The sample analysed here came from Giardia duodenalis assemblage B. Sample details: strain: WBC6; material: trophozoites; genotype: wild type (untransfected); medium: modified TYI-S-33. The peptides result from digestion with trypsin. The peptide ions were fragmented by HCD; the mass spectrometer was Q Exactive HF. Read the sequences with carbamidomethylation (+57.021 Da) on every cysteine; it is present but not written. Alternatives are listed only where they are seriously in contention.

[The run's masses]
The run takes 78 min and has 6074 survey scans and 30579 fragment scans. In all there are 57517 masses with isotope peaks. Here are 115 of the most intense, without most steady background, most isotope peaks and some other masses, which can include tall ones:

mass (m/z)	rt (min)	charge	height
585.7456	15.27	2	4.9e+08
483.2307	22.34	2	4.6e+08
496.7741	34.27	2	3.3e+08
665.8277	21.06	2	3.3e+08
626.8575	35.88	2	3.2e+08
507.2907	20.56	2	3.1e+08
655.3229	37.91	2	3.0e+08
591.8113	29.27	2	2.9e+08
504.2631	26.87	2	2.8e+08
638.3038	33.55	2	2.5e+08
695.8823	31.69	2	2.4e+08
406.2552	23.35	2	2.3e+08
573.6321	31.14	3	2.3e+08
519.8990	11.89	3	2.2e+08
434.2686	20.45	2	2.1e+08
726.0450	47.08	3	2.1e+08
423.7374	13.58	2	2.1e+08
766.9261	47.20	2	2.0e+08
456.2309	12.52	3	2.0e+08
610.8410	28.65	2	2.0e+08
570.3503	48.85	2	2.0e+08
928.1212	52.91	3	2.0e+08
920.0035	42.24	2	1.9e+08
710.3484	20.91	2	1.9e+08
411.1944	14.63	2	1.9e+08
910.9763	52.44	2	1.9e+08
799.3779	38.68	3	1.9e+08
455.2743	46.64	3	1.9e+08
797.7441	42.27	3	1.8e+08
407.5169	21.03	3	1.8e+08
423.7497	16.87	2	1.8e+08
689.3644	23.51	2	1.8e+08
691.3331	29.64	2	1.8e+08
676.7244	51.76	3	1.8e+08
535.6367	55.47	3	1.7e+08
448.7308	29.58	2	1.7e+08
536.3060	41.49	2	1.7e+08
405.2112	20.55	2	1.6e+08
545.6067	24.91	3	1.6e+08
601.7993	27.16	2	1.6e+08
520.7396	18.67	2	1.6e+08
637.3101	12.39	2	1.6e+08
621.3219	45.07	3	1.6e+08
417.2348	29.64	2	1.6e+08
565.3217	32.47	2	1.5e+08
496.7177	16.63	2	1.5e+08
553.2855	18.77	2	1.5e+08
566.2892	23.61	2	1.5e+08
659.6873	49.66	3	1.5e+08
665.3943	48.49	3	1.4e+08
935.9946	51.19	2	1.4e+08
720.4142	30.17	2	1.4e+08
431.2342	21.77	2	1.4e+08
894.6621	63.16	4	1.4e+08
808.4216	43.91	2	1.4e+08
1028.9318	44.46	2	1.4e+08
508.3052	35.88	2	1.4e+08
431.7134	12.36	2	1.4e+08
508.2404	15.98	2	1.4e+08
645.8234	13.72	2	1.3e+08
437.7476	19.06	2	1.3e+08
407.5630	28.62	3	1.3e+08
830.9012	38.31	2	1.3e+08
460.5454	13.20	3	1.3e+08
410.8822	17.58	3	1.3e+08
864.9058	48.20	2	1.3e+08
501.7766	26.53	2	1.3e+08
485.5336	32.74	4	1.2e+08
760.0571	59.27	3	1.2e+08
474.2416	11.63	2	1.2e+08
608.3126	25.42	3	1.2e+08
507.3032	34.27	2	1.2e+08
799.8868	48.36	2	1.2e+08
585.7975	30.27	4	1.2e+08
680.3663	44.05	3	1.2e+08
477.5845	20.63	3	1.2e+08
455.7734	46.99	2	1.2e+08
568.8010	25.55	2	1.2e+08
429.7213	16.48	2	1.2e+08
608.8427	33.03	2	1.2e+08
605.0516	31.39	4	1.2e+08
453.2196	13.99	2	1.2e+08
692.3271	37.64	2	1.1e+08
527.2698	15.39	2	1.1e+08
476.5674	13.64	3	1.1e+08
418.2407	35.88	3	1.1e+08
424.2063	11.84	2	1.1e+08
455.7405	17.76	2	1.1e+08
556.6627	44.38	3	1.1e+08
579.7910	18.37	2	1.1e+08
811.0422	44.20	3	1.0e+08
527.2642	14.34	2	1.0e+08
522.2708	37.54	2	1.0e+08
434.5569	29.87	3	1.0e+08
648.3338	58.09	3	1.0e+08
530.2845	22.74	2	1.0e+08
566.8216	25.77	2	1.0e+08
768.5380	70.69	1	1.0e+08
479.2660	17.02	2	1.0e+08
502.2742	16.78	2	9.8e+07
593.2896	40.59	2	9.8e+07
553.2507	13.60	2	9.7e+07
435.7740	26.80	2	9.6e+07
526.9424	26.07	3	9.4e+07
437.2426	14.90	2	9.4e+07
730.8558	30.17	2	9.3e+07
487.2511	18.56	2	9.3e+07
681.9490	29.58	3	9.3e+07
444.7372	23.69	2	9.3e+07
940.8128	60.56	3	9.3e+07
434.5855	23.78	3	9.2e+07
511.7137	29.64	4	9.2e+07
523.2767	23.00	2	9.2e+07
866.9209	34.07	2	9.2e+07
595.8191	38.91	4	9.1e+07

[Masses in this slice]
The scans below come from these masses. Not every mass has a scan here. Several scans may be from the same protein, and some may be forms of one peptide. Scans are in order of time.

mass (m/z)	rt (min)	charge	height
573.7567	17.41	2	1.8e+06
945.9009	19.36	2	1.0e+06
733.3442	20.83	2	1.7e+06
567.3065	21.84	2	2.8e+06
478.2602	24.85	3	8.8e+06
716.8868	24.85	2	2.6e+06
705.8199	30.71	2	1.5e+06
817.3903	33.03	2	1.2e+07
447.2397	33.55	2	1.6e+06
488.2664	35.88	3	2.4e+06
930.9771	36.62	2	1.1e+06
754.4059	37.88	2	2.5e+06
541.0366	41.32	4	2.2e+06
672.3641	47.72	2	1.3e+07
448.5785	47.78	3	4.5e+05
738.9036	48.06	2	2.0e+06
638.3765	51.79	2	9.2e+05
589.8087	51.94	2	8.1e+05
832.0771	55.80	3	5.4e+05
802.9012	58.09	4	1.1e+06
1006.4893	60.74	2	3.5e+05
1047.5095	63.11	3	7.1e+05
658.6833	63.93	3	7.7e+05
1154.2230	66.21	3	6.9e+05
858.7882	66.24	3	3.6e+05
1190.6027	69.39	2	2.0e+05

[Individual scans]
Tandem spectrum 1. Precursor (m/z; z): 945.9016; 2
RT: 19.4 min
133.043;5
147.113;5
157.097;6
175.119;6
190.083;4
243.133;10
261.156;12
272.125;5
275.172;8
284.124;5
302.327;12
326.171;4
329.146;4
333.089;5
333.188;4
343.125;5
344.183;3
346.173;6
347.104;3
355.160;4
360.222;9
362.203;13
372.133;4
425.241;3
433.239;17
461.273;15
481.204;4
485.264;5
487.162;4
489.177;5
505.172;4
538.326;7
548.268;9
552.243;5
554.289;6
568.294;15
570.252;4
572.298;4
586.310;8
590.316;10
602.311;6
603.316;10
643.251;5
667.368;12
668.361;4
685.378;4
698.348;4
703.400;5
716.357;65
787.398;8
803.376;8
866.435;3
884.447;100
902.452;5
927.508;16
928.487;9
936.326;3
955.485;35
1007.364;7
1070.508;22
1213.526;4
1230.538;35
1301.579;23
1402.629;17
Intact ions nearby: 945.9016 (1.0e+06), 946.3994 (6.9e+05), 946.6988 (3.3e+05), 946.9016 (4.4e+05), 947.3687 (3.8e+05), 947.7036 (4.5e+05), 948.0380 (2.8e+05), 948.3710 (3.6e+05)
Fragment matches: y(1) = 147.113 | y(3) = 275.172 | y(4) = 362.203 | y(5) = 433.239 | y(6) = 548.268 | y(8) = 716.357 | y(9) = 787.398 | y(10) = 884.447 | y(11) = 955.485 | y(12) = 1070.508 | y(13) = 1230.538 | y(14) = 1301.579 | y(15) = 1402.629 | b(2) = 157.097 | b(3) = 272.125 | b(4) = 329.146 | b(5) = 489.177 | b(9) = 936.326 | b(10) = 1007.364 | y(8)-H2O = 698.348 | y(10)-H2O = 866.435 | y(13)-NH3 = 1213.526 | b(7)-H2O = 643.251 | internal-DAP = 284.124 | internal-DGC = 333.089 | internal-ACD = 347.104 | internal-DAPA = 355.160 | imm. C(cam) = 133.043
Putative IDs:
1. GVDGCTACDAPAPADASGAK: 99%

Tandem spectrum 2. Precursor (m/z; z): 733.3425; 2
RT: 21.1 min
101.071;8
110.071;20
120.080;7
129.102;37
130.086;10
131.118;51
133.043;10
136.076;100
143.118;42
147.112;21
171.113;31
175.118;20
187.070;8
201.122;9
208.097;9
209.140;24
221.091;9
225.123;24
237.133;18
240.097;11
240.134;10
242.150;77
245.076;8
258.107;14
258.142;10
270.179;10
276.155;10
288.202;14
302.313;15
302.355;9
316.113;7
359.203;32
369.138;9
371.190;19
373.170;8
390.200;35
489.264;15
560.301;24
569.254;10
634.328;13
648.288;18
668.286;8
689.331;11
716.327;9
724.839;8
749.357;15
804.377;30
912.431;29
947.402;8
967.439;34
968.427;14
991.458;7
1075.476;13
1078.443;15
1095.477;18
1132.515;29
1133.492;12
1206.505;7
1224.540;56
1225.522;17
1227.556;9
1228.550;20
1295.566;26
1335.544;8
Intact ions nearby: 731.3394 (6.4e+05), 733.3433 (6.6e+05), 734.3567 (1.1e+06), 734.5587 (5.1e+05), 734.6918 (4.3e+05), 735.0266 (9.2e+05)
Fragment matches: y(1) = 147.112 | y(2) = 276.155 | y(3) = 390.200 | y(4) = 489.264 | y(5) = 560.301 | y(7) = 804.377 | y(8) = 967.439 | y(9) = 1095.477 | y(10) = 1224.540 | b(2) = 242.150 | b(3) = 371.190 | y(1)-H2O = 129.102 | y(1)-NH3 = 130.086 | y(2)-H2O = 258.142 | y(3)-NH3 = 373.170 | y(10)-H2O = 1206.505 | y(11)-NH3 = 1335.544 | y(11)-NH3^2 = 668.286 | b(2)-NH3 = 225.123 | parent-NH3^2 = 724.839 | internal-AV-CO = 143.118 | internal-AV = 171.113 | internal-QE-H2O = 240.097 | internal-DE = 245.076 | internal-QE = 258.107 | internal-DEA = 316.113 | imm. Q = 101.071 | imm. Y = 136.076
Putative IDs:
1. LQEQYDEAVNEK: 99%
Protein: Dynein heavy chain/ gamma chain/ flagellar outer arm (QR46_1242, A0A132NXF1)

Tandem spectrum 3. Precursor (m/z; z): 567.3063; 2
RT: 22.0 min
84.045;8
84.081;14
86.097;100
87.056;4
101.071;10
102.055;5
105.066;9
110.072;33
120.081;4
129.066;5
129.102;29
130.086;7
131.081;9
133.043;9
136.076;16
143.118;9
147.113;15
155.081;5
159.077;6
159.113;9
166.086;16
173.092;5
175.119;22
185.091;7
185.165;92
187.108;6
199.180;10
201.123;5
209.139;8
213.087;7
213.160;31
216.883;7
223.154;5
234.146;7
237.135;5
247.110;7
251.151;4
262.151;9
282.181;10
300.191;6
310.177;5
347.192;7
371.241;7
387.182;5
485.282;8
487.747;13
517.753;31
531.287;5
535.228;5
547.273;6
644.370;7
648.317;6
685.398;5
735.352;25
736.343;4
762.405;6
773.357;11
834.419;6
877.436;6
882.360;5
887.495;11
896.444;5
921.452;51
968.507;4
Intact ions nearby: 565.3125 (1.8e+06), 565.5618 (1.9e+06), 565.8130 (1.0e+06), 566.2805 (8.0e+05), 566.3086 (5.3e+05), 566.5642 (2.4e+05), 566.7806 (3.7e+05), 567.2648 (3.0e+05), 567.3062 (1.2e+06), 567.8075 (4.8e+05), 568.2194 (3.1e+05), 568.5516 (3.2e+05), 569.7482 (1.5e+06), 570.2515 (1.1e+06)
Fragment matches: y(1) = 147.113 | y(3) = 347.192 | y(5) = 547.273 | y(6) = 648.317 | y(7) = 735.352 | y(8) = 834.419 | y(9) = 921.452 | b(2) = 213.160 | b(3) = 300.191 | y(1)-H2O = 129.102 | y(1)-NH3 = 130.086 | b(3)-H2O = 282.181 | a(2) = 185.165 | internal-TA-H2O = 155.081 | internal-SV-CO = 159.113 | internal-TA = 173.092 | internal-SV = 187.108 | internal-IS = 201.123 | imm. E-H2O = 84.045 | imm. K-NH3 = 84.081 | imm. L/I = 86.097 | imm. E = 102.055
Putative IDs:
1. VISVSTAEAEK: 99%
Protein: Dynein heavy chain/ gamma chain/ flagellar outer arm (QR46_1242, A0A132NXF1)

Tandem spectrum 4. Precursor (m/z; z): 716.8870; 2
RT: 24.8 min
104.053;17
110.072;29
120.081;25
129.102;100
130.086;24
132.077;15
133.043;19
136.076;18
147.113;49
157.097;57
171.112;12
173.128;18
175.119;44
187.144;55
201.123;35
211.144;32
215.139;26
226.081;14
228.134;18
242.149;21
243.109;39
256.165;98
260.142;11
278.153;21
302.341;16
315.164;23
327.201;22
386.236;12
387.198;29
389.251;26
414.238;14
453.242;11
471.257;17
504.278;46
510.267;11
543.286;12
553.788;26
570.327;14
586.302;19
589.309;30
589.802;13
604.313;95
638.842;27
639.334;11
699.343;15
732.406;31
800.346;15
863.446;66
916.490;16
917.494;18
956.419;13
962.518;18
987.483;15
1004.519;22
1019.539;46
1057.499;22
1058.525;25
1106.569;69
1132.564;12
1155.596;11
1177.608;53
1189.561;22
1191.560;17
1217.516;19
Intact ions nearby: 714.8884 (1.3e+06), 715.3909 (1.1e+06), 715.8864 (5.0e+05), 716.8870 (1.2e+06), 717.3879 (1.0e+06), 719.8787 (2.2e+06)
Fragment matches: y(1) = 147.113 | y(2) = 278.153 | y(6) = 604.313 | y(7) = 732.406 | y(8) = 863.446 | y(9) = 962.518 | y(10) = 1019.539 | y(10)^2 = 510.267 | y(11) = 1106.569 | y(11)^2 = 553.788 | y(12) = 1177.608 | y(12)^2 = 589.309 | y(13)^2 = 638.842 | b(2) = 157.097 | b(3) = 256.165 | b(4) = 327.201 | b(5) = 414.238 | b(6) = 471.257 | b(7) = 570.327 | y(1)-NH3 = 130.086 | y(2)-H2O = 260.142 | y(6)-H2O = 586.302 | b(6)-H2O = 453.242 | a(2) = 129.102 | a(5) = 386.236 | internal-VA = 171.112 | internal-VASG = 315.164 | imm. M = 104.053
Putative IDs:
1. GVVASGVMKPSAAMK: 99%
Protein: V-type proton ATPase proteolipid subunit (QR46_1552, A0A132NWH8)

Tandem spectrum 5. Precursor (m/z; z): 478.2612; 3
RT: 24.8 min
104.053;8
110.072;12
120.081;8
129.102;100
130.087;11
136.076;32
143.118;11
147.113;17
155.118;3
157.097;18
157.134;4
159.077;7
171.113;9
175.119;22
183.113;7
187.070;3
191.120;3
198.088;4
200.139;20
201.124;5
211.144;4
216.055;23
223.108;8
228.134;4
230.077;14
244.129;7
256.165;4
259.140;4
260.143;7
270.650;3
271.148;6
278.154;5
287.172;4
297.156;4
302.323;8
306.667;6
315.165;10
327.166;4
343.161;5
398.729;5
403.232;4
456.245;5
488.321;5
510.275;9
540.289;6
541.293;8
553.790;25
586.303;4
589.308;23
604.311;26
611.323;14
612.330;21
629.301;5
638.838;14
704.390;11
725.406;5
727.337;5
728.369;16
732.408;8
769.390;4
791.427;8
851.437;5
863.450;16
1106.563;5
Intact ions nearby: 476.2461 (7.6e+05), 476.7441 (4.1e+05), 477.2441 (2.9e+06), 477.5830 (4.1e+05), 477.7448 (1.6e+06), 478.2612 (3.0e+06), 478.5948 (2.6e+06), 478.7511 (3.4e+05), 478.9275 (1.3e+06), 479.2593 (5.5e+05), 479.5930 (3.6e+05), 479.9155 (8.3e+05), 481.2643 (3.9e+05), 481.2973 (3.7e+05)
The same neutral mass as scan 4, in a different charge state and at about the same time. Shared peaks include scan 4's y(6), y(7), y(8), y(10)^2, y(11), y(11)^2, y(12)^2 and y(13)^2.
Fragment matches: y(1) = 147.113 | y(2) = 278.154 | y(6) = 604.311 | y(7) = 732.408 | y(8) = 863.450 | y(10)^2 = 510.275 | y(11) = 1106.563 | y(11)^2 = 553.790 | y(12)^2 = 589.308 | y(13)^2 = 638.838 | b(2) = 157.097 | b(3) = 256.165 | y(1)-NH3 = 130.087 | y(2)-H2O = 260.143 | y(6)-H2O = 586.303 | a(2) = 129.102 | internal-VA-CO = 143.118 | internal-AS = 159.077 | internal-VA = 171.113 | internal-SGV = 244.129 | internal-VASG = 315.165 | internal-PSAA = 327.166 | imm. M = 104.053
Putative IDs:
1. GVVASGVMKPSAAMK: 99%
Protein: V-type proton ATPase proteolipid subunit (QR46_1552, A0A132NWH8)

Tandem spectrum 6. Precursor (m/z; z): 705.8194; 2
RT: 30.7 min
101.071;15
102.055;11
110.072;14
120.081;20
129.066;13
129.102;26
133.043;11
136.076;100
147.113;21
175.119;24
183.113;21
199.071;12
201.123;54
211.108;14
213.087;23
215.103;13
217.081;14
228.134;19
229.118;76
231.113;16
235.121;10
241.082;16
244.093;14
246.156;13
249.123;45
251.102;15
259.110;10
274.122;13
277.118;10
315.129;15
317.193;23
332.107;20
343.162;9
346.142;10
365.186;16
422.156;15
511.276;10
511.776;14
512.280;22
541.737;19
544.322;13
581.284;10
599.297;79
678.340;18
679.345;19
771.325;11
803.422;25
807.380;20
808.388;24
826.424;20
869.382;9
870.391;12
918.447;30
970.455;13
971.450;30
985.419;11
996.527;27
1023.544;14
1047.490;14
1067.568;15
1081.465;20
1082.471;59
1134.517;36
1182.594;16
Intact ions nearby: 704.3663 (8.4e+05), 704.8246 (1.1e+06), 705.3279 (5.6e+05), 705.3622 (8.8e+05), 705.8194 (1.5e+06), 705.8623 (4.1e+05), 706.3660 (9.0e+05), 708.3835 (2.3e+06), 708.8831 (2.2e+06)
Fragment matches: y(1) = 175.119 | y(2) = 246.156 | y(3) = 317.193 | y(5) = 544.322 | y(7) = 803.422 | y(8) = 918.447 | y(9) = 1047.490 | y(10) = 1134.517 | b(2) = 277.118 | b(2)-H2O = 259.110 | b(3)-H2O = 346.142 | a(1) = 102.055 | a(2) = 249.123 | internal-SED = 332.107 | imm. F = 120.081 | imm. C(cam) = 133.043
Putative IDs:
1. EFSEDVCNIAAR: 99%
Protein: Dynein heavy chain/ gamma chain/ flagellar outer arm (QR46_1242, A0A132NXF1)

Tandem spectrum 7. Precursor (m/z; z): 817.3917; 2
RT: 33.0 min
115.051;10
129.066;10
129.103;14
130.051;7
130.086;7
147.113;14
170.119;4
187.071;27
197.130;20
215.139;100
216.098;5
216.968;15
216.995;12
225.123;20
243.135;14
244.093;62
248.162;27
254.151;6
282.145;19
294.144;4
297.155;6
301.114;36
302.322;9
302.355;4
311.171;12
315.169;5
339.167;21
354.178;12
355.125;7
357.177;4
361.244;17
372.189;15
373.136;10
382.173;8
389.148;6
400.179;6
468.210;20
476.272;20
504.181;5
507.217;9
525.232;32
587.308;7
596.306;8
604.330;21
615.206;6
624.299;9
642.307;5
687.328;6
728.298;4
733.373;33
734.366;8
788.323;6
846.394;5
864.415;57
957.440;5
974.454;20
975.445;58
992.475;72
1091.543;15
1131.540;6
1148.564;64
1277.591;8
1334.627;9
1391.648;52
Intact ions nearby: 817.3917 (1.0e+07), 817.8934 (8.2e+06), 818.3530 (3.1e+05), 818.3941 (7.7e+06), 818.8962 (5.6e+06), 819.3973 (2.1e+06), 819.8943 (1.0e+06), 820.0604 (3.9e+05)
Fragment matches: y(1) = 147.113 | y(2) = 248.162 | y(3) = 361.244 | y(4) = 476.272 | y(5) = 604.330 | y(6) = 733.373 | y(7) = 864.415 | y(8) = 992.475 | y(9) = 1091.543 | y(10) = 1148.564 | y(12) = 1334.627 | y(13) = 1391.648 | b(2) = 243.135 | b(4) = 357.177 | b(7) = 642.307 | y(1)-H2O = 129.103 | y(1)-NH3 = 130.086 | y(5)-NH3 = 587.308 | y(8)-H2O = 974.454 | y(8)-NH3 = 975.445 | y(10)-NH3 = 1131.540 | y(13)-H2O^2 = 687.328 | b(2)-H2O = 225.123 | b(3)-H2O = 282.145 | b(4)-H2O = 339.167 | b(5)-H2O = 468.210 | b(6)-H2O = 525.232 | b(7)-H2O = 624.299 | a(2) = 215.139 | internal-GG = 115.051 | internal-GE = 187.071 | internal-QD-CO = 216.098 | internal-QD = 244.093 | internal-GGEG = 301.114 | internal-EQD-H2O = 355.125 | internal-EQD = 373.136 | internal-QME = 389.148
Putative IDs:
1. EIGGEGVQMEQDLTK: 99%

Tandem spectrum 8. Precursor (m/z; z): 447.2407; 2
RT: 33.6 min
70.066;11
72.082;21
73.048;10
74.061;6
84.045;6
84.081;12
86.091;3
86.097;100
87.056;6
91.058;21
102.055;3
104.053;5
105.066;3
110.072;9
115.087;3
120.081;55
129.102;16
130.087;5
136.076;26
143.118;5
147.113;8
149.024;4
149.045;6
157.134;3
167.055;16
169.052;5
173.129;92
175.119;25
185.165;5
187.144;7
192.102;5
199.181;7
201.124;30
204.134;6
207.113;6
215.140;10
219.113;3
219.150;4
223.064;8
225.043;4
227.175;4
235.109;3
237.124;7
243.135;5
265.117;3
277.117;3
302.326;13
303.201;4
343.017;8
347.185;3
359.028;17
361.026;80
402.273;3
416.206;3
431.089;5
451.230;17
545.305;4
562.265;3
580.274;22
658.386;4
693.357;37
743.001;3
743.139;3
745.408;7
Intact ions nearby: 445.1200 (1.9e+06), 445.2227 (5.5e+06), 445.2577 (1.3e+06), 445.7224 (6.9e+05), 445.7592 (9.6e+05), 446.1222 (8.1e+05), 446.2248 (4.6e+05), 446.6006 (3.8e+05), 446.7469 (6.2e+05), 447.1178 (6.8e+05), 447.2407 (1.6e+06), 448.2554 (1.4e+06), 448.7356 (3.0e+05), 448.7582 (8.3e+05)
Fragment matches: y(1) = 175.119 | y(3) = 451.230 | y(4) = 580.274 | y(5) = 693.357 | y(5)^2 = 347.185 | b(2) = 201.124 | y(4)-H2O = 562.265 | a(2) = 173.129 | internal-LL-CO = 199.181 | internal-LE-CO = 215.140 | internal-LL = 227.175 | internal-LE = 243.135 | internal-EF = 277.117 | imm. E-H2O = 84.045 | imm. L/I = 86.097 | imm. E = 102.055 | imm. F = 120.081
Putative IDs:
1. SLLEFER: 55%
Protein: Dynein heavy chain/ gamma chain/ flagellar outer arm (QR46_1242, A0A132NXF1), if the peptide is right

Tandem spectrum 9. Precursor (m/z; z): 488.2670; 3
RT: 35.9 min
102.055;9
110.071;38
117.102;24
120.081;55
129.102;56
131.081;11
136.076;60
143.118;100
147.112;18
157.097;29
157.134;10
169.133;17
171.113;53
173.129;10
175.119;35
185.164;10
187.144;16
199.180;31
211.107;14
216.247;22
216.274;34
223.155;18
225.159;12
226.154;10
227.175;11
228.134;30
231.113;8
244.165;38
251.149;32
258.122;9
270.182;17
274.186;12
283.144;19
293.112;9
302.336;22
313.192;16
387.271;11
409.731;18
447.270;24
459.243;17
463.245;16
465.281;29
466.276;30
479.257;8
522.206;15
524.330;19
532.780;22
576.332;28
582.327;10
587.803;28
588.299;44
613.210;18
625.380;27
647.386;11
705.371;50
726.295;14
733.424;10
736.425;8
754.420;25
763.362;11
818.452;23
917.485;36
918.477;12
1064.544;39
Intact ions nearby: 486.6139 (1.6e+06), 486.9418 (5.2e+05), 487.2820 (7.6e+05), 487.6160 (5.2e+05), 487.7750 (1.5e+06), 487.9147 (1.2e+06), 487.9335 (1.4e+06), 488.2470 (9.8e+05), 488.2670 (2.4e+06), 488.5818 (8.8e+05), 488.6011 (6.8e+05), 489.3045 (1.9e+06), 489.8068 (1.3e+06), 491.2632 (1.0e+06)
Fragment matches: y(1) = 175.119 | y(2) = 274.186 | y(3) = 387.271 | y(4) = 524.330 | y(5) = 625.380 | y(5)^2 = 313.192 | y(6) = 754.420 | y(7) = 917.485 | y(7)^2 = 459.243 | y(8) = 1064.544 | y(8)^2 = 532.780 | b(2) = 171.113 | b(3) = 270.182 | y(9)-H2O^2 = 587.803 | y(9)-NH3^2 = 588.299 | a(2) = 143.118 | internal-HL-CO = 223.155 | internal-VQ = 228.134 | internal-HL = 251.149 | internal-YE = 293.112 | imm. E = 102.055 | imm. H = 110.071 | imm. F = 120.081 | imm. Y = 136.076
Putative IDs:
1. AVVQFYETHLVR picked at isotope +1: 99%
Protein: Dynein heavy chain/ gamma chain/ flagellar outer arm (QR46_1242, A0A132NXF1)

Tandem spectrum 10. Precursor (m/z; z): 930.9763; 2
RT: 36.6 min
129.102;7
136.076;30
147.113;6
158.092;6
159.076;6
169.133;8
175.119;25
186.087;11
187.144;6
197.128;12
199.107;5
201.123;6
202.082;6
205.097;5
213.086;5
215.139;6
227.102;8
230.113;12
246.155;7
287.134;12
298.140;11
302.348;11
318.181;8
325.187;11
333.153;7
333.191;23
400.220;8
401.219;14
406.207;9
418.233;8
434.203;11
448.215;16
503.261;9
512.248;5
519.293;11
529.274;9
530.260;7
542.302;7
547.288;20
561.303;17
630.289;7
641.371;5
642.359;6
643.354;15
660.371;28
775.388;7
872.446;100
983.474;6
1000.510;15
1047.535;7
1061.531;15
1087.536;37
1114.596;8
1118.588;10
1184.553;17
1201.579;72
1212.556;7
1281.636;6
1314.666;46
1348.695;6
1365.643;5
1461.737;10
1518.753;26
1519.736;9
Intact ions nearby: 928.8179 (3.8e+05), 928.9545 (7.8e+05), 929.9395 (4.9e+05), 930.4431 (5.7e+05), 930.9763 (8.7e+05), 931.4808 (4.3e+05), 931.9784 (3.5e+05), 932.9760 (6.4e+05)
Fragment matches: y(1) = 175.119 | y(2) = 246.155 | y(3) = 333.191 | y(4) = 448.215 | y(5) = 561.303 | y(7) = 775.388 | y(8) = 872.446 | y(9) = 1000.510 | y(10) = 1087.536 | y(12) = 1314.666 | y(13) = 1461.737 | y(14) = 1518.753 | b(2) = 215.139 | b(4) = 400.220 | b(5) = 547.288 | b(6) = 660.371 | b(11) = 1201.579 | y(1)-NH3 = 158.092 | y(9)-NH3 = 983.474 | b(2)-H2O = 197.128 | b(3)-H2O = 325.187 | b(5)-H2O = 529.274 | b(5)-NH3 = 530.260 | b(6)-H2O = 642.359 | b(11)-NH3 = 1184.553 | a(2) = 187.144 | a(5) = 519.293 | internal-SA = 159.076 | internal-QG = 186.087 | internal-NS = 202.082 | internal-GF = 205.097 | internal-PD = 213.086 | internal-TQ = 230.113 | internal-TQG = 287.134 | internal-GFI = 318.181 | internal-QGF = 333.153 | internal-TQGF = 434.203
Putative IDs:
1. ITQGFINSQPDVIDSAR: 99%
Protein: Dynein heavy chain/ gamma chain/ flagellar outer arm (QR46_1242, A0A132NXF1)

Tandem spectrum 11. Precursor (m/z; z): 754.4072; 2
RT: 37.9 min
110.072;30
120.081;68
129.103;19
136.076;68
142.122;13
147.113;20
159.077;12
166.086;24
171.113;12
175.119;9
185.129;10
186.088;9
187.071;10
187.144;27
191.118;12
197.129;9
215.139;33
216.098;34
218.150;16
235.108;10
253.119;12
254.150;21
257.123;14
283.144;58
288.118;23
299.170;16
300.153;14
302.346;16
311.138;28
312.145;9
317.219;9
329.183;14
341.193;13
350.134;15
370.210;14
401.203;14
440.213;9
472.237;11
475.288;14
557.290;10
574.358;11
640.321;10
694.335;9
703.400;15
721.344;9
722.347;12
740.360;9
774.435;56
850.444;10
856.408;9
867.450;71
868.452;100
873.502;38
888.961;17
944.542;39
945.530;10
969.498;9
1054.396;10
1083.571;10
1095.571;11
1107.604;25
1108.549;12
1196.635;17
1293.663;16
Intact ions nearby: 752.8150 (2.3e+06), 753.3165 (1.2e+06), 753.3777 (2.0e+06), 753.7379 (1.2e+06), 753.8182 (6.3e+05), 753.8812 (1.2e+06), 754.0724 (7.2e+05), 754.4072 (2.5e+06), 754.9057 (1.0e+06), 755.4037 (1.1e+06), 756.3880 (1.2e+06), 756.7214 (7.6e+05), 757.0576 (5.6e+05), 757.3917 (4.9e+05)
Fragment matches: y(1) = 147.113 | y(2) = 218.150 | y(3) = 317.219 | y(5) = 475.288 | y(6) = 574.358 | y(7) = 703.400 | y(8) = 774.435 | y(9) = 873.502 | y(10) = 944.542 | y(11) = 1107.604 | y(13) = 1293.663 | b(2) = 215.139 | b(4) = 401.203 | y(1)-H2O = 129.103 | b(2)-H2O = 197.129 | b(3)-H2O = 254.150 | a(2) = 187.144 | internal-TGE = 288.118 | internal-VAE = 300.153 | internal-SAVA = 329.183 | internal-GEY = 350.134 | imm. Y = 136.076
Putative IDs:
1. LTGEYAVAEVSAVAK: 99%

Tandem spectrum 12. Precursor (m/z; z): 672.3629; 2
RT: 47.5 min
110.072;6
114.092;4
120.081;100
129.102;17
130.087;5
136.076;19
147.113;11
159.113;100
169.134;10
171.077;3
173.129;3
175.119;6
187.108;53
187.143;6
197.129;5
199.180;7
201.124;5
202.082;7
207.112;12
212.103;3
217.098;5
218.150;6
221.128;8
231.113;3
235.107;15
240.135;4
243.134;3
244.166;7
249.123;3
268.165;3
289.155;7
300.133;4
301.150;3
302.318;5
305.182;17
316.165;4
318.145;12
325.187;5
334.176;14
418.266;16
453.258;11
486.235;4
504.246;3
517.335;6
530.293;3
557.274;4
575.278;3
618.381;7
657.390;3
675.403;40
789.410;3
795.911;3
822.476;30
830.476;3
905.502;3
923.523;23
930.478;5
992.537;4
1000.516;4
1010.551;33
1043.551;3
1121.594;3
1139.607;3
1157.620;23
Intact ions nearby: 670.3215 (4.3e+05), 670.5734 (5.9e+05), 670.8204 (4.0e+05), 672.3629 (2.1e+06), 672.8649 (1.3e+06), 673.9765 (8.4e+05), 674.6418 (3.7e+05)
Fragment matches: y(1) = 147.113 | y(2) = 218.150 | y(3) = 305.182 | y(4) = 418.266 | y(5) = 517.335 | y(6) = 618.381 | y(7) = 675.403 | y(8) = 822.476 | y(9) = 923.523 | y(10) = 1010.551 | y(11) = 1157.620 | b(2) = 187.108 | b(3) = 334.176 | y(1)-H2O = 129.102 | y(1)-NH3 = 130.087 | y(2)-NH3 = 201.124 | y(7)-H2O = 657.390 | y(9)-H2O = 905.502 | y(9)-H2O^2 = 453.258 | y(10)-H2O = 992.537 | y(11)-H2O = 1139.607 | b(3)-H2O = 316.165 | b(5)-H2O = 504.246 | a(2) = 159.113 | internal-FS-CO = 207.112 | internal-FS-H2O = 217.098 | internal-TF-CO = 221.128 | internal-TF-H2O = 231.113 | internal-FS = 235.107 | internal-TF = 249.123 | imm. F = 120.081
Putative IDs:
1. SVFSTFGTVLSAK: 99%

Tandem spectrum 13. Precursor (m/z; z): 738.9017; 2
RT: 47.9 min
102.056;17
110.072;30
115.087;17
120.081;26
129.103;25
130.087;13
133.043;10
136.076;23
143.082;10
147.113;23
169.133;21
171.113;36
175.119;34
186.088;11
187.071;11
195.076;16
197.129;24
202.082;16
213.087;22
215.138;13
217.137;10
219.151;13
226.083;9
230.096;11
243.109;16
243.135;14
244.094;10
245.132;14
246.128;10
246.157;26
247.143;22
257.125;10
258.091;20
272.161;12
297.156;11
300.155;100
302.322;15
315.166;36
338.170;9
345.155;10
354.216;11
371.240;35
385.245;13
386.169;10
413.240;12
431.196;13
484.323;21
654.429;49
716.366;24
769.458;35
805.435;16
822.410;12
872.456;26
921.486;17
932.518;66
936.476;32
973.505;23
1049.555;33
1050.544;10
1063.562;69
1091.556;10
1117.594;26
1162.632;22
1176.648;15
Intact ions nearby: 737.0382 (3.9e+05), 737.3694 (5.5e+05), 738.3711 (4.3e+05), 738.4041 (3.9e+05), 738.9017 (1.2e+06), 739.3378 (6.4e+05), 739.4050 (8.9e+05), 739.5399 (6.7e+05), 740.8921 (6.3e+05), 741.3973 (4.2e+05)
Fragment matches: y(1) = 175.119 | y(7) = 805.435 | y(8) = 936.476 | y(9) = 1049.555 | y(10) = 1162.632 | b(2) = 202.082 | b(3) = 315.166 | b(3)-H2O = 297.156 | imm. F = 120.081
Putative IDs:
1. NSLLLMNQAGFLR: 90%
Protein: Dynein heavy chain/ gamma chain/ flagellar outer arm (QR46_1242, A0A132NXF1)
Looks chimeric with: LGEIMYDGILPVR, 2+, precursor 738.40. Ions: b(2) = 171.113 | b(3) = 300.155 | y(3) = 371.240 | b(4) = 413.240 | y(4) = 484.323 | y(6) = 654.429 | y(7) = 769.458 | y(8) = 932.518 | y(9) = 1063.562 | y(10) = 1176.648

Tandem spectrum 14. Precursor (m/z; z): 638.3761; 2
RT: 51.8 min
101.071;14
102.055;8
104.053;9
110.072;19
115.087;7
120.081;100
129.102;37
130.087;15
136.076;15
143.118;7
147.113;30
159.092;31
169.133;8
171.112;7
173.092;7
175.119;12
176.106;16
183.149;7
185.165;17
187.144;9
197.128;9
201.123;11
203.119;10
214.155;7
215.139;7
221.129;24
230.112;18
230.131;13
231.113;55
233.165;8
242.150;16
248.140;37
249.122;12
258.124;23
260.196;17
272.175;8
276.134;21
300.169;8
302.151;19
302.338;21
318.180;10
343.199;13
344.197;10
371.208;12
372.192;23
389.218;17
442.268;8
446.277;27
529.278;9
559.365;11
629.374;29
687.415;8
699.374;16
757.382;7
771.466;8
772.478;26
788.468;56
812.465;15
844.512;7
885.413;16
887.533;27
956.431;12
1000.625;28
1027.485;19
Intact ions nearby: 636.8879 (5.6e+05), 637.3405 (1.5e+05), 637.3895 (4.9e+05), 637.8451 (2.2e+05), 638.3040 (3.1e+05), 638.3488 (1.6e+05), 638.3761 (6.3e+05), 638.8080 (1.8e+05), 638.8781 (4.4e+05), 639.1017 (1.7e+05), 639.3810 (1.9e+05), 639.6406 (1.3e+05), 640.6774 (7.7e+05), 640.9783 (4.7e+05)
Fragment matches: y(1) = 147.113 | y(2) = 260.196 | y(3) = 446.277 | y(4) = 559.365 | y(5) = 687.415 | y(6) = 788.468 | y(7) = 887.533 | y(8) = 1000.625 | b(2) = 276.134 | b(3) = 389.218 | y(1)-H2O = 129.102 | y(1)-NH3 = 130.087 | b(2)-H2O = 258.124 | b(3)-H2O = 371.208 | b(3)-NH3 = 372.192 | b(6)-H2O = 699.374 | b(7)-H2O = 812.465 | a(1) = 101.071 | a(2) = 248.140 | parent-H2O^2 = 629.374 | internal-VT = 201.123 | internal-QI-CO = 214.155 | internal-TQ = 230.112 | internal-QI = 242.150 | internal-IW-CO = 272.175 | internal-IW = 300.169 | internal-TQI = 343.199 | internal-LVTQ = 442.268 | internal-TQIW = 529.278 | imm. F = 120.081 | imm. W = 159.092
Putative IDs:
1. QFLVTQIWLK: 99%
Protein: Dynein heavy chain/ gamma chain/ flagellar outer arm (QR46_1242, A0A132NXF1)

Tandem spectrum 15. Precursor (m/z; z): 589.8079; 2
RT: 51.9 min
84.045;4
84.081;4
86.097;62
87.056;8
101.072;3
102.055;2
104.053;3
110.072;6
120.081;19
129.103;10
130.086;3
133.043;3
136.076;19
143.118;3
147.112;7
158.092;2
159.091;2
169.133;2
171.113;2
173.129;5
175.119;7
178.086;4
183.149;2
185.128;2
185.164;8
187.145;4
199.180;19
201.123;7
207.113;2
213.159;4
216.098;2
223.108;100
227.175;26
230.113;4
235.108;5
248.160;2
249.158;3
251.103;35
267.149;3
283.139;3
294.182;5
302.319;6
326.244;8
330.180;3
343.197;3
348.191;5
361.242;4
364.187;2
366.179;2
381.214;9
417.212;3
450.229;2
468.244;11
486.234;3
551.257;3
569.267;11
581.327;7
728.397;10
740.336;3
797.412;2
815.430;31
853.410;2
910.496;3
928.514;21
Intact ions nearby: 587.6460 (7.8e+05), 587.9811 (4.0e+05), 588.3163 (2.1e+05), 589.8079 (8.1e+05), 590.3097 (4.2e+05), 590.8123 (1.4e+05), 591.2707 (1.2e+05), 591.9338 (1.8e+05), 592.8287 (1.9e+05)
Fragment matches: y(1) = 147.112 | y(2) = 294.182 | y(3) = 381.214 | y(4) = 468.244 | y(5) = 581.327 | y(6) = 728.397 | y(7) = 815.430 | y(8) = 928.514 | b(2) = 251.103 | b(3) = 364.187 | y(1)-H2O = 129.103 | y(1)-NH3 = 130.086 | y(4)-H2O = 450.229 | y(7)-H2O = 797.412 | y(8)-H2O = 910.496 | a(2) = 223.108 | internal-LS-CO = 173.129 | internal-LS = 201.123 | internal-SF-CO = 207.113 | internal-SF = 235.108 | internal-LSF-H2O = 330.180 | internal-LSF = 348.191 | imm. K-NH3 = 84.081 | imm. L/I = 86.097 | imm. F = 120.081 | imm. Y = 136.076
Putative IDs:
1. SYLSFLSSFK: 99%
Protein: Dynein heavy chain/ gamma chain/ flagellar outer arm (QR46_1242, A0A132NXF1)

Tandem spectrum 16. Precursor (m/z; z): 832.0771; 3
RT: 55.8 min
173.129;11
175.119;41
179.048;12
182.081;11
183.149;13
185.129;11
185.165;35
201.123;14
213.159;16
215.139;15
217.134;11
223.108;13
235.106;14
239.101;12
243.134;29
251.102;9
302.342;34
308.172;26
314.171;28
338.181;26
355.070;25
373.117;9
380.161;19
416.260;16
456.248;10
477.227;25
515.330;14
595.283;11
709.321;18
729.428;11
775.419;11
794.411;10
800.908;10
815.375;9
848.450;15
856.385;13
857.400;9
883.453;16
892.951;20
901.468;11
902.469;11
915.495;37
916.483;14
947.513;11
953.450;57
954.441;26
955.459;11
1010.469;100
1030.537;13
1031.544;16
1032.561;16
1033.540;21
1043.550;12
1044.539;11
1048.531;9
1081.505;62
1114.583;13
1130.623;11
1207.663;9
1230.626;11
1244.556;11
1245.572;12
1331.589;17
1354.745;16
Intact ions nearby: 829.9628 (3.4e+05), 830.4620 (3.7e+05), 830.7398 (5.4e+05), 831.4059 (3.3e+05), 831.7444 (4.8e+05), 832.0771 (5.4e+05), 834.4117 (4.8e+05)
Fragment matches: y(1) = 175.119 | y(2) = 338.181 | y(4) = 595.283 | y(5) = 709.321 | y(6) = 856.385 | y(7) = 953.450 | y(7)^2 = 477.227 | y(8) = 1010.469 | y(9) = 1081.505 | y(10) = 1244.556 | y(11) = 1331.589 | b(2) = 213.159 | b(5) = 456.248 | b(10) = 901.468 | b(11) = 1048.531 | b(10)-H2O = 883.453 | b(11)-H2O = 1030.537 | b(13)-H2O = 1230.626 | a(2) = 185.165 | internal-SL-CO = 173.129 | internal-SL = 201.123 | internal-SY-CO = 223.108 | internal-YA = 235.106 | internal-SY = 251.102 | b(10)+i = 902.469 | b(11)-H2O+i = 1031.544
Putative IDs:
1. LVGDASLSSAFLSYAGPFNQEYR picked at isotope +2: 99%
Protein: Dynein heavy chain/ gamma chain/ flagellar outer arm (QR46_1242, A0A132NXF1)

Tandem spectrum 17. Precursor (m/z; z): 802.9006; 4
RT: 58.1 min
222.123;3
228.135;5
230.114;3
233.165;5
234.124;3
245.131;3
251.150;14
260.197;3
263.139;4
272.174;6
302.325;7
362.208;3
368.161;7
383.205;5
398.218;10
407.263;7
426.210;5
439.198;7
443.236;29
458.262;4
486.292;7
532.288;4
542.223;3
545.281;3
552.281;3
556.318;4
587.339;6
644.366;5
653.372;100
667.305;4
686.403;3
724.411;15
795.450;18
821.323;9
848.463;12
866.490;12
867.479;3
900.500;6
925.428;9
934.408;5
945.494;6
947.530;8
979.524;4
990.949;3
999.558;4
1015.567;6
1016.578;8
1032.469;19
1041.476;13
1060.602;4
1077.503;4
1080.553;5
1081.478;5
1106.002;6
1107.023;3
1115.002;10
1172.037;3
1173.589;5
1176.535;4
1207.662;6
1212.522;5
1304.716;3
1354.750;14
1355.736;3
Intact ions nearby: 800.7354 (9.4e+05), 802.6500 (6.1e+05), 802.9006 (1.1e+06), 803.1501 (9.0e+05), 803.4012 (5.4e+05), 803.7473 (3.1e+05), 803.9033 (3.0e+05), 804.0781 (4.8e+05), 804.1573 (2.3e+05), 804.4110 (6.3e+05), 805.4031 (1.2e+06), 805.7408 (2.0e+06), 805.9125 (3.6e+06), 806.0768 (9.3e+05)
Fragment matches: y(5) = 443.236 | y(5)^2 = 222.123 | y(6) = 556.318 | y(7) = 653.372 | y(8) = 724.411 | y(9) = 795.450 | y(10) = 866.490 | b(3) = 368.161 | b(4) = 439.198 | b(5) = 552.281 | b(6) = 667.305 | b(16)^2 = 925.428 | b(17)^2 = 990.949 | b(18)^2 = 1041.476 | b(19)^2 = 1115.002 | y(5)-NH3 = 426.210 | b(18)-H2O^2 = 1032.469 | b(19)-H2O^2 = 1106.002 | internal-IM = 245.131 | internal-HI = 251.150 | internal-TFL = 362.208 | internal-FHI = 398.218
Putative IDs:
1. GFYALDKPGEFHIMQDMTFLAAAPLPGGGR picked at isotope +1: 90%
Protein: Dynein heavy chain/ gamma chain/ flagellar outer arm (QR46_1242, A0A132NXF1)

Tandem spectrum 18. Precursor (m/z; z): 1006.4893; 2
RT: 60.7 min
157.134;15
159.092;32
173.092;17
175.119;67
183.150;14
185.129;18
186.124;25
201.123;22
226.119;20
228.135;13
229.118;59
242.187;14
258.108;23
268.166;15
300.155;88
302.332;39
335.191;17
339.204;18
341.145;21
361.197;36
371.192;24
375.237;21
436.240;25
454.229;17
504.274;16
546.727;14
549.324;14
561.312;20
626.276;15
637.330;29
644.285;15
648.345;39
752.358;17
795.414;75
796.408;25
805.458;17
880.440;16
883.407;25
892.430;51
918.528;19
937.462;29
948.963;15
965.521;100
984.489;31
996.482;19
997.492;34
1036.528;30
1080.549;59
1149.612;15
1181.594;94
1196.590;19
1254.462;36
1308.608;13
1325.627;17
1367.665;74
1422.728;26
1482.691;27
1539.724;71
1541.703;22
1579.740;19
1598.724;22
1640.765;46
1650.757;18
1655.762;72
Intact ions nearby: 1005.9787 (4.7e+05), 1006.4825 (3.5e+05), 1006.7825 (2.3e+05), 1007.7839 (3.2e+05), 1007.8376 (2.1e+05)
Fragment matches: y(1) = 175.119 | y(2) = 361.197 | y(4) = 561.312 | y(5) = 648.345 | y(6) = 795.414 | y(8) = 965.521 | y(9) = 1080.549 | y(10) = 1181.594 | y(11) = 1367.665 | y(12) = 1482.691 | y(13) = 1539.724 | y(14) = 1640.765 | b(2) = 229.118 | b(3) = 300.155 | b(4) = 371.192 | b(7) = 644.285 | b(16) = 1650.757 | y(16)-NH3^2 = 883.407 | b(5)-H2O = 454.229 | b(7)-H2O = 626.276 | a(2) = 201.123 | internal-AT = 173.092 | internal-DAA = 258.108 | imm. W = 159.092
Putative IDs:
1. LDAATGDWTDGIFSSIWR picked at isotope +1: 90%
Protein: Dynein heavy chain/ gamma chain/ flagellar outer arm (QR46_1242, A0A132NXF1)

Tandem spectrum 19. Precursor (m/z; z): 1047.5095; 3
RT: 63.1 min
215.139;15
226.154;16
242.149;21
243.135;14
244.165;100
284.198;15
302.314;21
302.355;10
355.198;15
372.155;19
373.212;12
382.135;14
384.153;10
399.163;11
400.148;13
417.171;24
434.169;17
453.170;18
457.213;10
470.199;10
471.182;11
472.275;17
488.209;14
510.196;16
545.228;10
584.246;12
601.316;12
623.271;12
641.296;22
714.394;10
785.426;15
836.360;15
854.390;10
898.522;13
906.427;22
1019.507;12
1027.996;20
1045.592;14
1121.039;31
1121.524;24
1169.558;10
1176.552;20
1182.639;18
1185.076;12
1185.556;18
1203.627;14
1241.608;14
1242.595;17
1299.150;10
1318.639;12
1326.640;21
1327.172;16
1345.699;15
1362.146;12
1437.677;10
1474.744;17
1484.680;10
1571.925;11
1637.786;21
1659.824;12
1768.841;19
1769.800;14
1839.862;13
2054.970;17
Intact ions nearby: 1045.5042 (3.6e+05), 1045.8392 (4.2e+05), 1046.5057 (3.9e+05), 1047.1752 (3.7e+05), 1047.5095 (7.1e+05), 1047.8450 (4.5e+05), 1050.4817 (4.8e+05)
Fragment matches: y(2) = 244.165 | y(3) = 373.212 | y(4) = 472.275 | y(5) = 601.316 | y(6) = 714.394 | y(7) = 785.426 | y(8) = 898.522 | y(9) = 1045.592 | y(10) = 1182.639 | y(11) = 1345.699 | y(12) = 1474.744 | y(14) = 1768.841 | y(15) = 1839.862 | y(17) = 2054.970 | y(17)^2 = 1027.996 | y(18)^2 = 1121.039 | y(19)^2 = 1185.076 | y(20)^2 = 1241.608 | y(22)^2 = 1326.640 | b(5) = 417.171 | b(6) = 488.209 | b(7) = 545.228 | b(20)^2 = 1121.524 | y(2)-H2O = 226.154 | y(3)-H2O = 355.198 | y(19)-NH3^2 = 1176.552 | b(5)-H2O = 399.163 | b(5)-NH3 = 400.148 | b(6)-H2O = 470.199 | b(6)-NH3 = 471.182 | b(8)-NH3 = 641.296 | b(15)-H2O = 1484.680 | internal-LE-CO = 215.139 | internal-LQ = 242.149 | internal-LE = 243.135 | internal-GLL = 284.198
Putative IDs:
1. SSGNAAGLLQWSQAMYEYHFIALEVEPK picked at isotope +1: 99%
Protein: Dynein heavy chain/ gamma chain/ flagellar outer arm (QR46_1242, A0A132NXF1)

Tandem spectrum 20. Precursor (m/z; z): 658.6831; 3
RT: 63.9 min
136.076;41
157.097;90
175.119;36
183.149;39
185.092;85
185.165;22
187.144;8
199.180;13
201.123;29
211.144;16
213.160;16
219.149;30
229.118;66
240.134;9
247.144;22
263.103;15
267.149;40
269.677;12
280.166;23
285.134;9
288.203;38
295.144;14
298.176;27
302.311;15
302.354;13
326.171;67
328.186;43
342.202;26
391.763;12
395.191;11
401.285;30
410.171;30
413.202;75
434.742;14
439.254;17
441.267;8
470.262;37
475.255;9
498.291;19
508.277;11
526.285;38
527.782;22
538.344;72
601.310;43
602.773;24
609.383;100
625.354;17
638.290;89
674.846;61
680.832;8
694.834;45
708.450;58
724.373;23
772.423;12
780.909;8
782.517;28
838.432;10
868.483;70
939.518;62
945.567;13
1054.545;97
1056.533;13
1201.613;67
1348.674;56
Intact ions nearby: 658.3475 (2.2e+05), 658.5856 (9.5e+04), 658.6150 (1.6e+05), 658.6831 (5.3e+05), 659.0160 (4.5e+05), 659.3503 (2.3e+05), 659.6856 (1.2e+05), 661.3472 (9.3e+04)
Fragment matches: y(1) = 175.119 | y(2) = 288.203 | y(3) = 401.285 | y(4) = 538.344 | y(4)^2 = 269.677 | y(5) = 609.383 | y(6) = 708.450 | y(7) = 868.483 | y(7)^2 = 434.742 | y(8) = 939.518 | y(8)^2 = 470.262 | y(9) = 1054.545 | y(9)^2 = 527.782 | y(10) = 1201.613 | y(10)^2 = 601.310 | y(11) = 1348.674 | y(11)^2 = 674.846 | y(12)^2 = 724.373 | y(13)^2 = 780.909 | y(14)^2 = 838.432 | b(2) = 185.092 | b(3) = 298.176 | b(4) = 413.202 | b(5) = 526.285 | b(6) = 625.354 | b(7) = 772.423 | b(3)-H2O = 280.166 | b(4)-H2O = 395.191 | b(5)-H2O = 508.277 | a(2) = 157.097 | a(5) = 498.291 | internal-PL-CO = 183.149 | internal-LV-CO = 185.165 | internal-LD-CO = 201.123 | internal-PL = 211.144 | internal-LV = 213.160 | internal-VF-CO = 219.149 | internal-LD = 229.118 | internal-VF = 247.144 | internal-FD = 263.103 | internal-FF-CO = 267.149 | internal-FF = 295.144 | internal-PLD = 326.171 | internal-DLV = 328.186 | internal-LDL = 342.202 | internal-FFD = 410.171 | internal-PLDL = 439.254 | internal-LDLV = 441.267 | internal-DLVF = 475.255
Putative IDs:
1. SPLDLVFFDACVAHILR picked at isotope +1: 99%
Protein: Dynein heavy chain/ gamma chain/ flagellar outer arm (QR46_1242, A0A132NXF1)

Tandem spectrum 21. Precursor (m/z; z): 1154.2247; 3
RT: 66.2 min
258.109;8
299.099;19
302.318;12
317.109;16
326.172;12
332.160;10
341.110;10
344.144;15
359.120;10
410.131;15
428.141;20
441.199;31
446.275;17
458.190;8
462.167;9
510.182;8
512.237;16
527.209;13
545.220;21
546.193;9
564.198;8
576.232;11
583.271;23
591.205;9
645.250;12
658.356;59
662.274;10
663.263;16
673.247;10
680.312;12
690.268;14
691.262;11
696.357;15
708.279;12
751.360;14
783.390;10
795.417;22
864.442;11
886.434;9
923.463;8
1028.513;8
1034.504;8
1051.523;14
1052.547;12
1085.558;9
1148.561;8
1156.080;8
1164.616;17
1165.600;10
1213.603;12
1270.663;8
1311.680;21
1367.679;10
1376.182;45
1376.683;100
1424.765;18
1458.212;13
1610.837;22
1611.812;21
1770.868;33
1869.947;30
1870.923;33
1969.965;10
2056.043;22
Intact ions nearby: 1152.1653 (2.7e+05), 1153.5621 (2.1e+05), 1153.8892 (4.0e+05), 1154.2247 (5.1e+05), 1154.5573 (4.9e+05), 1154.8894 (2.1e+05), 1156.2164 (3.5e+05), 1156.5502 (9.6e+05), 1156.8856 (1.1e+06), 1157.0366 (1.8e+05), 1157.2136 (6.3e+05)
Fragment matches: y(3) = 446.275 | y(5) = 658.356 | y(6) = 795.417 | y(7) = 923.463 | y(8) = 1051.523 | y(9) = 1164.616 | y(10) = 1311.680 | y(11) = 1424.765 | y(13) = 1610.837 | y(14) = 1770.868 | y(15) = 1869.947 | y(17) = 2056.043 | y(17)^2 = 1028.513 | y(20)^2 = 1156.080 | y(21)^2 = 1213.603 | y(24)^2 = 1376.182 | b(3) = 344.144 | b(4) = 458.190 | b(5) = 545.220 | b(6) = 708.279 | y(8)-NH3 = 1034.504 | y(24)-NH3^2 = 1367.679 | b(5)-H2O = 527.209 | b(6)-H2O = 690.268 | b(6)-NH3 = 691.262 | internal-DAA = 258.109 | internal-DNS-H2O = 299.099 | internal-DNS = 317.109 | internal-PDL = 326.172 | internal-EDN-H2O = 341.110 | internal-EDN = 359.120 | internal-PDLD = 441.199 | internal-PDLDA = 512.237 | internal-PDLDAA = 583.271 | y(24)^2+i = 1376.683
Putative IDs:
1. VEDNSYPDLDAALSVVCGELFLQQHPDWLK picked at isotope +2: 99%
Protein: Dynein heavy chain/ gamma chain/ flagellar outer arm (QR46_1242, A0A132NXF1)

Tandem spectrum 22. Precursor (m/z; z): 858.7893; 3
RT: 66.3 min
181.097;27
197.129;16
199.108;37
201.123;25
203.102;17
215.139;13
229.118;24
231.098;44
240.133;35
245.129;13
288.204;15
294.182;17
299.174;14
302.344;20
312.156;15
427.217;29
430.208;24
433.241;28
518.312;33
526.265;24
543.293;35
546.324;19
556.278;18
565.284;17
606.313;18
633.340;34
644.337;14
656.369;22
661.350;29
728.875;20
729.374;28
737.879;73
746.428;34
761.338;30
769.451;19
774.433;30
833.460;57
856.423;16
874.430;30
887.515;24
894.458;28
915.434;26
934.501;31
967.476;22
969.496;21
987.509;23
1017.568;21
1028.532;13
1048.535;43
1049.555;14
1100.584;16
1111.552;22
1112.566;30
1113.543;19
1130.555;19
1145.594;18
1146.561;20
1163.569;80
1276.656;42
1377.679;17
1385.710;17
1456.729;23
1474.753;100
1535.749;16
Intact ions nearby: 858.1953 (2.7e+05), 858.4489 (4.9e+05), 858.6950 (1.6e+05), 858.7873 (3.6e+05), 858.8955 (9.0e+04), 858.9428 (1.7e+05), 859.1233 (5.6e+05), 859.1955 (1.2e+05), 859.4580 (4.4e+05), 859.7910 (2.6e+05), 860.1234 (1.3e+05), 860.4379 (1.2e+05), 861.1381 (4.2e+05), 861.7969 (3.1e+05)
Fragment matches: y(2) = 288.204 | y(4) = 518.312 | y(5) = 633.340 | y(6) = 746.428 | y(7) = 833.460 | y(8) = 934.501 | y(9) = 1048.535 | y(10) = 1163.569 | y(11) = 1276.656 | y(12) = 1377.679 | y(13) = 1474.753 | y(13)^2 = 737.879 | b(2) = 231.098 | b(7) = 761.338 | b(8) = 874.430 | b(9) = 987.509 | b(10) = 1100.584 | y(10)-NH3 = 1146.561 | y(13)-H2O = 1456.729 | y(13)-H2O^2 = 728.875 | y(13)-NH3^2 = 729.374 | b(8)-H2O = 856.423 | b(9)-H2O = 969.496 | a(2) = 203.102 | internal-TP-H2O = 181.097 | internal-TI-H2O = 197.129 | internal-TP = 199.108 | internal-SL = 201.123 | internal-TI = 215.139 | internal-ID = 229.118 | internal-PF = 245.129 | internal-ANI = 299.174 | internal-PTID = 427.217 | internal-PFAN = 430.208 | internal-PFANI = 543.293
Putative IDs:
1. TETPFANILIPTIDNTSLDMVLR: 99%
Protein: Dynein heavy chain/ gamma chain/ flagellar outer arm (QR46_1242, A0A132NXF1)

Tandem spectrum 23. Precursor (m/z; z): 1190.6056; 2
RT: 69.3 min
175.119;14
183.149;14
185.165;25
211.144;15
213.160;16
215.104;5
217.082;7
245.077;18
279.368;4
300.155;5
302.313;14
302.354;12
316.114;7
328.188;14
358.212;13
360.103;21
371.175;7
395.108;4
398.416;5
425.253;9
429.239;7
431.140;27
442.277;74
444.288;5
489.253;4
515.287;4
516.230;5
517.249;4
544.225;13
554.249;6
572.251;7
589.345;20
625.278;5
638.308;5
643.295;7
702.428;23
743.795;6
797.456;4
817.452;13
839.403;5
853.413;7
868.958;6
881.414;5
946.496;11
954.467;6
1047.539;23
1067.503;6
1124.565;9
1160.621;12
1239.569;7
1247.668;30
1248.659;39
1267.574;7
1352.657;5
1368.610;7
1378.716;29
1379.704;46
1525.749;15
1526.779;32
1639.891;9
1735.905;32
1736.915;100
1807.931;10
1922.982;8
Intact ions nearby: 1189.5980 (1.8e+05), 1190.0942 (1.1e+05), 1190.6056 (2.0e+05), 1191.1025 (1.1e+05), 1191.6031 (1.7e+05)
Fragment matches: y(1) = 175.119 | y(4) = 442.277 | y(5) = 589.345 | y(6) = 702.428 | y(7) = 817.452 | y(8) = 946.496 | y(9) = 1047.539 | y(10) = 1160.621 | y(11) = 1247.668 | y(12) = 1378.716 | y(13) = 1525.749 | y(15) = 1735.905 | b(2) = 213.160 | b(3) = 328.188 | b(5) = 572.251 | b(6) = 643.295 | y(4)-NH3 = 425.253 | y(20)-NH3^2 = 1124.565 | b(5)-H2O = 554.249 | b(6)-H2O = 625.278 | a(2) = 185.165 | internal-PL-CO = 183.149 | internal-PL = 211.144 | internal-VD = 215.104 | internal-DE-CO = 217.082 | internal-DE = 245.077 | internal-EDA = 316.114 | internal-PLF = 358.212 | internal-DED = 360.103 | internal-DEDA = 431.140 | internal-PLFM = 489.253 | y(15)+i = 1736.915
Putative IDs:
1. LVDEDAPLFMSLTEDLFPGLR picked at isotope +2: 99%
Protein: Dynein heavy chain/ gamma chain/ flagellar outer arm (QR46_1242, A0A132NXF1)

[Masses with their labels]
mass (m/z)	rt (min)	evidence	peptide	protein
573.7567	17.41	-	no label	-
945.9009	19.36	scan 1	GVDGCTACDAPAPADASGAK	-
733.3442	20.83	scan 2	LQEQYDEAVNEK	Dynein heavy chain/ gamma chain/ flagellar outer arm (A0A132NXF1)
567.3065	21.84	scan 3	VISVSTAEAEK	Dynein heavy chain/ gamma chain/ flagellar outer arm (A0A132NXF1)
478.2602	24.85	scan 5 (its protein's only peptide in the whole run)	GVVASGVMKPSAAMK	V-type proton ATPase proteolipid subunit (A0A132NWH8) (rests on one peptide)
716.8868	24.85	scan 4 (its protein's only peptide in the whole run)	GVVASGVMKPSAAMK	V-type proton ATPase proteolipid subunit (A0A132NWH8) (rests on one peptide)
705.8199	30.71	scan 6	EFSEDVCNIAAR	Dynein heavy chain/ gamma chain/ flagellar outer arm (A0A132NXF1)
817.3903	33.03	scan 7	EIGGEGVQMEQDLTK	-
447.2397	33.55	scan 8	SLLEFER (uncertain)	Dynein heavy chain/ gamma chain/ flagellar outer arm (A0A132NXF1), if the peptide is right
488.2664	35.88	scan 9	AVVQFYETHLVR picked at isotope +1	Dynein heavy chain/ gamma chain/ flagellar outer arm (A0A132NXF1)
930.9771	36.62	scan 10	ITQGFINSQPDVIDSAR	Dynein heavy chain/ gamma chain/ flagellar outer arm (A0A132NXF1)
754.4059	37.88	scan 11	LTGEYAVAEVSAVAK	-
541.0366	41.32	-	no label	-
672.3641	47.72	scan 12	SVFSTFGTVLSAK	-
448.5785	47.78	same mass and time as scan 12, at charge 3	SVFSTFGTVLSAK	-
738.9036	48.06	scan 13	NSLLLMNQAGFLR	Dynein heavy chain/ gamma chain/ flagellar outer arm (A0A132NXF1)
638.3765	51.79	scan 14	QFLVTQIWLK	Dynein heavy chain/ gamma chain/ flagellar outer arm (A0A132NXF1)
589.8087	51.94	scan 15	SYLSFLSSFK	Dynein heavy chain/ gamma chain/ flagellar outer arm (A0A132NXF1)
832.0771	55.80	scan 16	LVGDASLSSAFLSYAGPFNQEYR picked at isotope +2	Dynein heavy chain/ gamma chain/ flagellar outer arm (A0A132NXF1)
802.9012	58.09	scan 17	GFYALDKPGEFHIMQDMTFLAAAPLPGGGR picked at isotope +1	Dynein heavy chain/ gamma chain/ flagellar outer arm (A0A132NXF1)
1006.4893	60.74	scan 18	LDAATGDWTDGIFSSIWR picked at isotope +1	Dynein heavy chain/ gamma chain/ flagellar outer arm (A0A132NXF1)
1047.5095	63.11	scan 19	SSGNAAGLLQWSQAMYEYHFIALEVEPK picked at isotope +1	Dynein heavy chain/ gamma chain/ flagellar outer arm (A0A132NXF1)
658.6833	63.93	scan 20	SPLDLVFFDACVAHILR picked at isotope +1	Dynein heavy chain/ gamma chain/ flagellar outer arm (A0A132NXF1)
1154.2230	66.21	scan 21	VEDNSYPDLDAALSVVCGELFLQQHPDWLK picked at isotope +2	Dynein heavy chain/ gamma chain/ flagellar outer arm (A0A132NXF1)
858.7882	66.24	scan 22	TETPFANILIPTIDNTSLDMVLR	Dynein heavy chain/ gamma chain/ flagellar outer arm (A0A132NXF1)
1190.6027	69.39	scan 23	LVDEDAPLFMSLTEDLFPGLR picked at isotope +2	Dynein heavy chain/ gamma chain/ flagellar outer arm (A0A132NXF1)

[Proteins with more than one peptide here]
- Scans 2, 3, 6, 9, 10, 13, 14, 15, 16, 17, 18, 19, 20, 21, 22 and 23: 16 peptides of Dynein heavy chain/ gamma chain/ flagellar outer arm (QR46_1242, A0A132NXF1). These scans cover residues 87-149, 205-222, 508-530, 637-666, 707-718, 753-769, 897-913, 1153-1162, 1220-1230, 1332-1344, 1379-1406, 1441-1452 and 1497-1529 of its 2675 residues. Scan 8 may belong here too.